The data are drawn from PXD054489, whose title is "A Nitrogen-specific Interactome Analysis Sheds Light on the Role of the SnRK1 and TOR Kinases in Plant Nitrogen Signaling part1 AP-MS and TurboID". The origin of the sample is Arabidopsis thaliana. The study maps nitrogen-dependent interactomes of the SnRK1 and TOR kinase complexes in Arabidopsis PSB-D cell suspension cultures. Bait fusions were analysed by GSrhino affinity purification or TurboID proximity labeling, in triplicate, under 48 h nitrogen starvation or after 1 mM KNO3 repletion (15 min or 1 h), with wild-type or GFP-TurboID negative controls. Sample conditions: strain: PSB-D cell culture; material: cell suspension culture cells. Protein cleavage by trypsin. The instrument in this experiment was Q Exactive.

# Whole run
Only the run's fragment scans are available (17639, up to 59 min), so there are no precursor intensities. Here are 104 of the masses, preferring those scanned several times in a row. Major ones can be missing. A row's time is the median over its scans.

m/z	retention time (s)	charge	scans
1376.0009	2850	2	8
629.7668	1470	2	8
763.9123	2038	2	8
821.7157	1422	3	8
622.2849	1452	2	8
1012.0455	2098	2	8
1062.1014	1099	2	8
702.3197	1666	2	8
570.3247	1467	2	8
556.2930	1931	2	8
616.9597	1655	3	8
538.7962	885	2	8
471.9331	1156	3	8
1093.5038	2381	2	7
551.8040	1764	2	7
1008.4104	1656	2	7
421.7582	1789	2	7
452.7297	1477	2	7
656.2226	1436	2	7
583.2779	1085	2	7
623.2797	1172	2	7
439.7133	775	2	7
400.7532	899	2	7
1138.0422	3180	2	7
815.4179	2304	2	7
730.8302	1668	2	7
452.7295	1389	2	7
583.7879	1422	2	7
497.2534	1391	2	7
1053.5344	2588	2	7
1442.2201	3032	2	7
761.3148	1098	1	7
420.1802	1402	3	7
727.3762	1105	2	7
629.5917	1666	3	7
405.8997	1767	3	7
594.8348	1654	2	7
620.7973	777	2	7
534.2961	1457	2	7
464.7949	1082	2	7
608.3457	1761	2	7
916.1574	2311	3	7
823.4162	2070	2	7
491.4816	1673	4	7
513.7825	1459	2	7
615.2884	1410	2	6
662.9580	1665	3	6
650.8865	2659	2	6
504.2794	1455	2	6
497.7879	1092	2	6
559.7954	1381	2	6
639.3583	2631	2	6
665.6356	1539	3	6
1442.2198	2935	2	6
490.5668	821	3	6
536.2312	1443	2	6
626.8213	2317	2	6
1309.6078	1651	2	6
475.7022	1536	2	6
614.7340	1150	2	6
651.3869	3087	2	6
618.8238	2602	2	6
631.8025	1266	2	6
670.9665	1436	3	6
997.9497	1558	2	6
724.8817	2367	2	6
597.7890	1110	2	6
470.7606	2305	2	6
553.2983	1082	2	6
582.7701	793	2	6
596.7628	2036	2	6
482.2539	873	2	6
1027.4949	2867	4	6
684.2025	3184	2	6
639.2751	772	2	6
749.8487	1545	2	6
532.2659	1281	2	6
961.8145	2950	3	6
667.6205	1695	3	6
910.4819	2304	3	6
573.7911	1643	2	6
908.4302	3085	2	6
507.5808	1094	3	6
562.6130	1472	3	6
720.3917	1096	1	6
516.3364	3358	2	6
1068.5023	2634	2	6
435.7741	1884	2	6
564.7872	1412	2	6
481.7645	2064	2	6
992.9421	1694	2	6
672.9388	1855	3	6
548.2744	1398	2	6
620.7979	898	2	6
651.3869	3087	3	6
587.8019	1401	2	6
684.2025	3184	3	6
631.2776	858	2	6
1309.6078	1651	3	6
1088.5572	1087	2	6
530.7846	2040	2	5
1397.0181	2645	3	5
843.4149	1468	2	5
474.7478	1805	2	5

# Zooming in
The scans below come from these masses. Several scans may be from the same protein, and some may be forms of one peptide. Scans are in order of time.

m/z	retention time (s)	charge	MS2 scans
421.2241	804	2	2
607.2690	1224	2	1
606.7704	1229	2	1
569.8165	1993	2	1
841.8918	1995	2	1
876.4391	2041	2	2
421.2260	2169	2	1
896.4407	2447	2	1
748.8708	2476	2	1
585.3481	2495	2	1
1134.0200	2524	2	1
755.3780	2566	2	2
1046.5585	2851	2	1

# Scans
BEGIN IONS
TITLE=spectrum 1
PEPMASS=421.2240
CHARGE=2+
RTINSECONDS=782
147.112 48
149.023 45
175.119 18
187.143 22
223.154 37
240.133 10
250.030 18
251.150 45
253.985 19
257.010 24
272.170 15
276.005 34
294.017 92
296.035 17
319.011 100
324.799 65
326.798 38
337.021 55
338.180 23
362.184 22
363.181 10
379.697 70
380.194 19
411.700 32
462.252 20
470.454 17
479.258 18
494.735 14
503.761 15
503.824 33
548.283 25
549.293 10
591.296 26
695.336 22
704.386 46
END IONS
Peak annotations: y1 at 147.112; a2 at 223.154; b4²⁺ at 240.133; b2 at 251.150; b3-H2O at 362.184; y3 at 363.181; b3 at 380.194; y4 at 462.252; b4 at 479.258; b5-H2O at 548.283; y5 at 591.296; b6 at 695.336; y6 at 704.386
Candidates, best first: {"HIEVSEK": 0.98}
Source protein: Protein CHROMATIN REMODELING 24 (CHR24, Q8W103) (or a close relative)

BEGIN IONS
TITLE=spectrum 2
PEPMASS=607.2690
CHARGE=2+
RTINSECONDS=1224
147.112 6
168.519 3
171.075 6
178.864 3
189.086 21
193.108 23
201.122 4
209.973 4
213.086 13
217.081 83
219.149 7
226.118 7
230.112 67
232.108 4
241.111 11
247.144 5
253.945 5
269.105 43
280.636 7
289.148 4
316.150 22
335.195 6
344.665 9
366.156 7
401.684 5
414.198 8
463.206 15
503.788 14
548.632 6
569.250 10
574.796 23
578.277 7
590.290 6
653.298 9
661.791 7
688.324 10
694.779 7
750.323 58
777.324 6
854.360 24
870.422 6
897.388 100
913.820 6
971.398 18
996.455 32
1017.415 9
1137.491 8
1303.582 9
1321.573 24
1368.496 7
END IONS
Peak annotations: y1 at 147.112; a2 at 189.086; b2 at 217.081; internal VF-CO at 219.149; internal GAT at 230.112; internal VF at 247.144; y6-H2O²⁺ at 280.636; b3 at 316.150; y3 at 335.195; y6 at 578.277; y8 at 750.323; y9 at 897.388; y10 at 996.455
Candidates, best first: {"SEVFGDDGATSK via the M+1 peak": 0.90}
Source protein: Protein CHROMATIN REMODELING 24 (CHR24, Q8W103)

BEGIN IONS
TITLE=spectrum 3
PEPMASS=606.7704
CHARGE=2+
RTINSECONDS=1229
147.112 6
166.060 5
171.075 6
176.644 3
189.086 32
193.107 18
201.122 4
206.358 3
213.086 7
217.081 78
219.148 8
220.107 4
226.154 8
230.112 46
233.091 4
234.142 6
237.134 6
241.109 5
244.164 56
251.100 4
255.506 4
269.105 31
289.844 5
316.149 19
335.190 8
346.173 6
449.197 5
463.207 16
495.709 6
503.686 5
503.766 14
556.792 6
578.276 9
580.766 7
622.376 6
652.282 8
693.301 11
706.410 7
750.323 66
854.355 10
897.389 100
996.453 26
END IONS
Peak annotations: y1 at 147.112; a2 at 189.086; b2 at 217.081; internal GAT at 230.112; y2 at 234.142; b3 at 316.149; y3 at 335.190; y9²⁺ at 449.197; y6 at 578.276; y7 at 693.301; y8 at 750.323; y9 at 897.389; y10 at 996.453
Candidates, best first: {"SEVFGDDGATSK": 0.99}
Source protein: Protein CHROMATIN REMODELING 24 (CHR24, Q8W103)

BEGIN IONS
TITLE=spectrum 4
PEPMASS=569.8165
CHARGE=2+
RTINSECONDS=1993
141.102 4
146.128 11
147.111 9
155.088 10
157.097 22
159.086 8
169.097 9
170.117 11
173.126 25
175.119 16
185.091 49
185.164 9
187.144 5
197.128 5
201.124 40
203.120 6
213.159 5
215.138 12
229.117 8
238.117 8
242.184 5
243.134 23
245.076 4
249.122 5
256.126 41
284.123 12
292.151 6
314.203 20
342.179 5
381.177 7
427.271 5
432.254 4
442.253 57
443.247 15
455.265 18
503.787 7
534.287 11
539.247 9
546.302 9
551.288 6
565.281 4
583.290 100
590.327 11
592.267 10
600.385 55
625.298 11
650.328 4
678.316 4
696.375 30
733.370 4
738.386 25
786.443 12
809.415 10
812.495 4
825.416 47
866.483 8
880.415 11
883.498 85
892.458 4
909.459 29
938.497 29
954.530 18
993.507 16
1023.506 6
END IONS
Peak annotations: a2 at 173.126; y1 at 175.119; b2 at 201.124; y5²⁺ at 292.151; b3 at 314.203; b4 at 443.247; y5-H2O at 565.281; y5 at 583.290; y6 at 696.375; y7 at 825.416; y8 at 938.497
Candidates, best first: {"SLLEIPSSHR": 0.95}
Source protein: Protein CHROMATIN REMODELING 24 (CHR24, Q8W103)

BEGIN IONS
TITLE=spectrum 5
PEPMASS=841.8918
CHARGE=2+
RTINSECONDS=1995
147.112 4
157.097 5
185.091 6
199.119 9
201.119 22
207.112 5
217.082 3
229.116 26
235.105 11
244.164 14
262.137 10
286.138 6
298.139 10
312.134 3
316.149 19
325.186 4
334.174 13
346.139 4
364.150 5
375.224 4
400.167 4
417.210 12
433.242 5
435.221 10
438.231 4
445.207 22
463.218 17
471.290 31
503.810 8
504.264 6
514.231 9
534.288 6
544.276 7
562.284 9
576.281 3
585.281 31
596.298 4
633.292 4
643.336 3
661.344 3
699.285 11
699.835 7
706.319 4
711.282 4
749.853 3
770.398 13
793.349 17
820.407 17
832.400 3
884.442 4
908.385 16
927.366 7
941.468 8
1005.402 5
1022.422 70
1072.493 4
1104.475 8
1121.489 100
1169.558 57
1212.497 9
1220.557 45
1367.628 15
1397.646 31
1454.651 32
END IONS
Peak annotations: y1 at 147.112; a2 at 201.119; internal SF-CO at 207.112; internal ES at 217.082; b2 at 229.116; internal SF at 235.105; y2 at 262.137; b3-H2O at 298.139; b3 at 316.149; internal SFV at 334.174; internal ESF-H2O at 346.139; internal ESF at 364.150; y3 at 375.224; internal SFVV at 433.242; a4 at 435.221; b4-H2O at 445.207; b4 at 463.218; y4 at 504.264; a5 at 534.288; b5-H2O at 544.276; b5 at 562.284; b6-H2O at 643.336; b6 at 661.344; y6 at 706.319; y7 at 793.349; y8 at 908.385; y9-NH3 at 1005.402; y9 at 1022.422; y10-NH3 at 1104.475; y10 at 1121.489; y11 at 1220.557; y12 at 1367.628; y13 at 1454.651
Candidates, best first: {"VESFVVNDSSDEIDK": 0.99}
Source protein: Uncharacterized protein (AXX17_At5g16920, A0A178UJH9)

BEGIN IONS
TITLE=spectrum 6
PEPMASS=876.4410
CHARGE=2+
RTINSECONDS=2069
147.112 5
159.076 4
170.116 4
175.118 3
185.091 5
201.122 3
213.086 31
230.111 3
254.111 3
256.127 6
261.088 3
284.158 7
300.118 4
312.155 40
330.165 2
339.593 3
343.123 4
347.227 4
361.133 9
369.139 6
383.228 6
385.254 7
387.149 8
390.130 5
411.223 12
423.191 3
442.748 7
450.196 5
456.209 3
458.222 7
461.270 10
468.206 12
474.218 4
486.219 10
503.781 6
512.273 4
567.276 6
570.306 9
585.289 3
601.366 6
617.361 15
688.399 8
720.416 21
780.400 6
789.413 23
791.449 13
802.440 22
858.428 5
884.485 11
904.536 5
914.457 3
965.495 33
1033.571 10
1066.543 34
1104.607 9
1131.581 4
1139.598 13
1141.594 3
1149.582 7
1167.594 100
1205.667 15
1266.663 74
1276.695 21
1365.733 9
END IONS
Peak annotations: y1 at 147.112; internal SP at 185.091; internal VT at 201.122; internal PD at 213.086; b3-H2O at 254.111; internal SPD at 300.118; internal PDV at 312.155; y3 at 347.227; b4-H2O at 369.139; b4 at 387.149; internal PDVV at 411.223; internal TYNA at 450.196; a5 at 458.222; y4 at 461.270; b5-H2O at 468.206; b5 at 486.219; internal PDVVT at 512.273; b6-H2O at 567.276; b6 at 585.289; y6 at 617.361; y7 at 688.399; y15-H2O²⁺ at 780.400; y15²⁺ at 789.413; y8 at 802.440; y9 at 965.495; y10 at 1066.543; y11-H2O at 1149.582; y11 at 1167.594; y12 at 1266.663; y13 at 1365.733
Candidates, best first: {"SSPDVVTTYNAGVNSIK": 0.99}
Source protein: Protein CHROMATIN REMODELING 24 (CHR24, Q8W103)
Further peaks fit a co-eluting peptide: SASDIATAELAPTHPIR [z=2] - b2 at 159.076; y1 at 175.118; b4 at 361.133; y3 at 385.254; b5 at 474.218; y6 at 720.416; y7 at 791.449; y8 at 904.536; y9 at 1033.571; y10 at 1104.607; y11 at 1205.667; y12 at 1276.695

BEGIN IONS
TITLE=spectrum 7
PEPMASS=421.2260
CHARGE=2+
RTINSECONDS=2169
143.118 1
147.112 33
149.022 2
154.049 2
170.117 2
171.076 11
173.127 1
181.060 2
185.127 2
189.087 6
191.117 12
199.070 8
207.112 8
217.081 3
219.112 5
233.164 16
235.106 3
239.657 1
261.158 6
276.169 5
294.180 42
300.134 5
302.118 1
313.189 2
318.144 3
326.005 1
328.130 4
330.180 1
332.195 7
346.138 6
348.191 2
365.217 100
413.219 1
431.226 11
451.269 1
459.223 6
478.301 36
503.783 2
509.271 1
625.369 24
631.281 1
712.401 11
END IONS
Peak annotations: y1 at 147.112; internal IA at 185.127; a2 at 189.087; internal AF-CO at 191.117; b2-H2O at 199.070; internal SF-CO at 207.112; b2 at 217.081; internal AF at 219.112; internal FI-CO at 233.164; internal SF at 235.106; y4²⁺ at 239.657; internal FI at 261.158; y2-H2O at 276.169; y2 at 294.180; y5²⁺ at 313.189; internal FIA at 332.195; b3-H2O at 346.138; y3-NH3 at 348.191; y3 at 365.217; b4-H2O at 459.223; y4 at 478.301; y5 at 625.369; y6 at 712.401
Candidates, best first: {"ESFIAFK": 0.99}
Source protein: Uncharacterized protein (AXX17_At5g16920, A0A178UJH9)

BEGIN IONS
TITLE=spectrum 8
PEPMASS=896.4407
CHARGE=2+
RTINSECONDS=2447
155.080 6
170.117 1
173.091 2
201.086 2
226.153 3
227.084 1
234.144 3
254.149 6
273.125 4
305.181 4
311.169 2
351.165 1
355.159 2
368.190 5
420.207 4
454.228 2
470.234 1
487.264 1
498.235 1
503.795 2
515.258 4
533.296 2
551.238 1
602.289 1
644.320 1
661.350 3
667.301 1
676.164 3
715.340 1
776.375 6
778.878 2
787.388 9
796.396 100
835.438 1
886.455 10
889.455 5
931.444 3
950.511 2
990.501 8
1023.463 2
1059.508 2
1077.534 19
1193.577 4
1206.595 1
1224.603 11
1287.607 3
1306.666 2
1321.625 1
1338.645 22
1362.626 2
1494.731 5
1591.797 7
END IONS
Peak annotations: internal PG at 155.080; a2 at 173.091; b2 at 201.086; y2 at 234.144; internal PGV at 254.149; y3 at 305.181; b4 at 355.159; internal PGVN at 368.190; y4 at 420.207; b5 at 454.228; internal PGVNF at 515.258; y5 at 533.296; b6-NH3 at 551.238; internal PGVNFS at 602.289; y6-NH3 at 644.320; y6 at 661.350; b7 at 715.340; y7 at 776.375; y15-H2O²⁺ at 787.388; y15²⁺ at 796.396; y8 at 889.455; y9 at 990.501; y10 at 1077.534; y11-H2O at 1206.595; y11 at 1224.603; y12-NH3 at 1321.625; y12 at 1338.645; y14 at 1494.731; y15 at 1591.797
Candidates, best first: {"AEPGVNFSTLDQLDASK": 0.99}
Source protein: COP9 signalosome complex subunit 3 (CSN3, Q8W575)

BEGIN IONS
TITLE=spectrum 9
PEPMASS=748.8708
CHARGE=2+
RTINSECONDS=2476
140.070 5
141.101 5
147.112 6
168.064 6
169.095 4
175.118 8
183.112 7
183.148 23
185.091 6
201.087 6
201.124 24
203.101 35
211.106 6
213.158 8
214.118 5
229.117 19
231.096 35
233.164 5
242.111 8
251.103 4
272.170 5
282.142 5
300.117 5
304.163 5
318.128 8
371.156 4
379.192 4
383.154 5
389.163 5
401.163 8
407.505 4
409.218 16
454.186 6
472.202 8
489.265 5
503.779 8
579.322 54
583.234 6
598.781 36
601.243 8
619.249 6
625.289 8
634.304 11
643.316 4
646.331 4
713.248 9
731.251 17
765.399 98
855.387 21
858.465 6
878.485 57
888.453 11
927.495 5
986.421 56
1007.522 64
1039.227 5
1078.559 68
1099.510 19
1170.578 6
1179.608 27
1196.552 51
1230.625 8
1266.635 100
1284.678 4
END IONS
Peak annotations: y1 at 175.118; internal AE at 201.087; a2 at 203.101; b2 at 231.096; b3-H2O at 300.117; b3 at 318.128; internal ESTA at 389.163; b4-H2O at 401.163; y3 at 409.218; b5-H2O at 472.202; y5 at 579.322; b6-H2O at 601.243; b6 at 619.249; y6 at 765.399; y7 at 878.485; y8 at 1007.522; y9 at 1078.559; y10 at 1179.608; y11 at 1266.635
Candidates, best first: {"TESTAEIWGLYAR": 0.99}
Source protein: Uncharacterized protein (AXX17_At5g16920, A0A178UJH9)

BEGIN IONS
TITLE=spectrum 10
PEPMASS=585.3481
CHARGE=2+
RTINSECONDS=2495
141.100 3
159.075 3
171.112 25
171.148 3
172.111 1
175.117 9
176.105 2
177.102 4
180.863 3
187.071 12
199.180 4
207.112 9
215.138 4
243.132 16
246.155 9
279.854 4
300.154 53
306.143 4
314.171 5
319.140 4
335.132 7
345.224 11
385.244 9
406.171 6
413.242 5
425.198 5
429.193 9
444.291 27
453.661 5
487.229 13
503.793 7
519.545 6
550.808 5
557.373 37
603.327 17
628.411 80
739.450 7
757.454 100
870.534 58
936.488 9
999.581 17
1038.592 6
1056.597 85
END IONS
Peak annotations: internal GE-CO at 159.075; b2 at 171.112; y1 at 175.117; internal GE at 187.071; internal EL-CO at 215.138; internal EL at 243.132; y2 at 246.155; b3 at 300.154; internal LEA at 314.171; y3 at 345.224; a4 at 385.244; b4 at 413.242; internal GELE at 429.193; y4 at 444.291; y5 at 557.373; y6 at 628.411; y7-H2O at 739.450; y7 at 757.454; y8 at 870.534; y9 at 999.581; y10-H2O at 1038.592; y10 at 1056.597
Candidates, best first: {"IGELEALVVAR": 0.99}
Source protein: COP9 signalosome complex subunit 3 (CSN3, Q8W575)

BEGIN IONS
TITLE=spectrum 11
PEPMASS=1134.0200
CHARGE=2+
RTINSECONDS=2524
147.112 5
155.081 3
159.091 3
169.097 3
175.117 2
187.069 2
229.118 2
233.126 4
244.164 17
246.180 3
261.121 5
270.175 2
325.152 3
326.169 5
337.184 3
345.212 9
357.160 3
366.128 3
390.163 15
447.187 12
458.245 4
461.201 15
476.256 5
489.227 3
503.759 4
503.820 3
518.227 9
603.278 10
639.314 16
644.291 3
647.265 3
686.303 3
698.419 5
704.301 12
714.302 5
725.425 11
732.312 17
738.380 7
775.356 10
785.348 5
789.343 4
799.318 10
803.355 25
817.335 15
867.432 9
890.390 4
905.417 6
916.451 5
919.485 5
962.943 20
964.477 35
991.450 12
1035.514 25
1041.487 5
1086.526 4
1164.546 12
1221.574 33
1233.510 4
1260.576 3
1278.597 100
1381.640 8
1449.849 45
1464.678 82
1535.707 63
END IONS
Peak annotations: y1 at 147.112; internal GP at 155.081; imm. W at 159.091; internal AP at 169.097; b2 at 187.069; internal EV at 229.118; internal PY-CO at 233.126; y2 at 244.164; internal PY at 261.121; b4-H2O at 325.152; internal PEV at 326.169; y3 at 345.212; internal PYE at 390.163; internal GPYE at 447.187; y4-H2O at 458.245; internal PYEA at 461.201; y4 at 476.256; b6 at 603.278; y5 at 639.314; internal PYEAWG at 704.301; b7-H2O at 714.302; b7 at 732.312; y6 at 738.380; a8 at 775.356; b8-H2O at 785.348; b8 at 803.355; y7 at 867.432; y16-H2O²⁺ at 905.417; y17²⁺ at 962.943; y8 at 964.477; y18²⁺ at 991.450; y9 at 1035.514; y10 at 1164.546; y11 at 1221.574; y12-H2O at 1260.576; y12 at 1278.597; y13 at 1464.678; y14 at 1535.707
Candidates, best first: {"ADVGPYEAWGGEAPEVYMTPK": 0.99}
Source protein: Uncharacterized protein (AXX17_At5g16920, A0A178UJH9)

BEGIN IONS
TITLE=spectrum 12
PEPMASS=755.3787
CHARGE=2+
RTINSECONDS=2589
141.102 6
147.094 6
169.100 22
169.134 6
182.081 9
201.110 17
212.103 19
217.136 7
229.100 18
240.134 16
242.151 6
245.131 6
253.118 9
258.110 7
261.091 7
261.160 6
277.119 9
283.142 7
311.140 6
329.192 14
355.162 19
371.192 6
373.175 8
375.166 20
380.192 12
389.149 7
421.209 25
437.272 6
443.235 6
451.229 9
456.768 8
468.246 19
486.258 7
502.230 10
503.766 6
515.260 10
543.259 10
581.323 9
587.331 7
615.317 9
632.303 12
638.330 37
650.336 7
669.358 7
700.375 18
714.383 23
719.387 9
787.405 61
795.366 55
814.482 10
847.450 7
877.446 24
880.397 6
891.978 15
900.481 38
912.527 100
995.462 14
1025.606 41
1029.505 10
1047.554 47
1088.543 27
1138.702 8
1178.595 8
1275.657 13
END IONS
Peak annotations: y3 at 329.192; y4 at 443.235; y12²⁺ at 638.330; y7 at 700.375; y8 at 787.405; y9 at 900.481; y10 at 1047.554; y11 at 1178.595; y12 at 1275.657
Candidates, best first: {"FSPMFLSSGLNPGR": 0.99}
Source protein: Protein MEI2-like 5 (ML5, Q8VWF5)

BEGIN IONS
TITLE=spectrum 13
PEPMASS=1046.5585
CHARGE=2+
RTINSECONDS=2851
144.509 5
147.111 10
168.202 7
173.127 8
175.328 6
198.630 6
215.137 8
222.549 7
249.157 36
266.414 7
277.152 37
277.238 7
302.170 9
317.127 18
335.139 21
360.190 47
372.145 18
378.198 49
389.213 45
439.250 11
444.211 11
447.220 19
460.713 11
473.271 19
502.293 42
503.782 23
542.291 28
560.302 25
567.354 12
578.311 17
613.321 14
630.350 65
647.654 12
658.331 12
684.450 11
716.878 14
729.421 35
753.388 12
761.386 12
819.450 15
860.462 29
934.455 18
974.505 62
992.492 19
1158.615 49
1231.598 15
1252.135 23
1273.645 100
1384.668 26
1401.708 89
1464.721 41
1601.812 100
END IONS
Peak annotations: y1 at 147.111; internal LT at 215.137; a2 at 249.157; b2 at 277.152; internal TLS at 302.170; internal ANM at 317.127; b3-H2O at 360.190; b3 at 378.198; y4 at 389.213; b4-H2O at 473.271; y5 at 502.293; b5-H2O at 560.302; b5 at 578.311; y6-NH3 at 613.321; y6 at 630.350; y7 at 729.421; b7 at 819.450; y8 at 860.462; y9 at 974.505; y11 at 1158.615; y12 at 1273.645; y13-NH3 at 1384.668; y13 at 1401.708; y15 at 1601.812
Candidates, best first: {"YLTLSLQDIANMVQLGNAK": 0.99}
Source protein: COP9 signalosome complex subunit 3 (CSN3, Q8W575)

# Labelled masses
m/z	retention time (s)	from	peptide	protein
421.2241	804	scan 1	HIEVSEK	CHR24 (or a close relative)
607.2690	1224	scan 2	SEVFGDDGATSK via the M+1 peak	CHR24
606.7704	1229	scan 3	SEVFGDDGATSK	CHR24
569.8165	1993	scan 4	SLLEIPSSHR	CHR24
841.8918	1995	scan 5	VESFVVNDSSDEIDK	Uncharacterized protein (A0A178UJH9)
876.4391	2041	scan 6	SSPDVVTTYNAGVNSIK	CHR24
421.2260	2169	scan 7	ESFIAFK	Uncharacterized protein (A0A178UJH9)
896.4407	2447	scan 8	AEPGVNFSTLDQLDASK	CSN3
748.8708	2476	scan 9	TESTAEIWGLYAR	Uncharacterized protein (A0A178UJH9)
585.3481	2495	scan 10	IGELEALVVAR	CSN3
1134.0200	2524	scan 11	ADVGPYEAWGGEAPEVYMTPK	Uncharacterized protein (A0A178UJH9)
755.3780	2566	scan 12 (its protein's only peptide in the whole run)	FSPMFLSSGLNPGR	ML5 (rests on one peptide)
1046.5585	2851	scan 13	YLTLSLQDIANMVQLGNAK	CSN3

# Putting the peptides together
- Scans 1, 2, 3, 4 and 6: 4 peptides of Protein CHROMATIN REMODELING 24 (CHR24, Q8W103). These scans cover residues 201-217, 290-296, 530-539 and 617-628 of its 1090 residues. 1 of the peptides could also come from a close relative.
- Scans 5, 7, 9 and 11: 4 peptides of Uncharacterized protein (AXX17_At5g16920, A0A178UJH9). These scans cover residues 99-113, 349-369, 660-666 and 776-788 of its 899 residues.
- Scans 8, 10 and 13: 3 peptides of COP9 signalosome complex subunit 3 (CSN3, Q8W575). These scans cover residues 41-57, 272-282 and 314-332 of its 429 residues.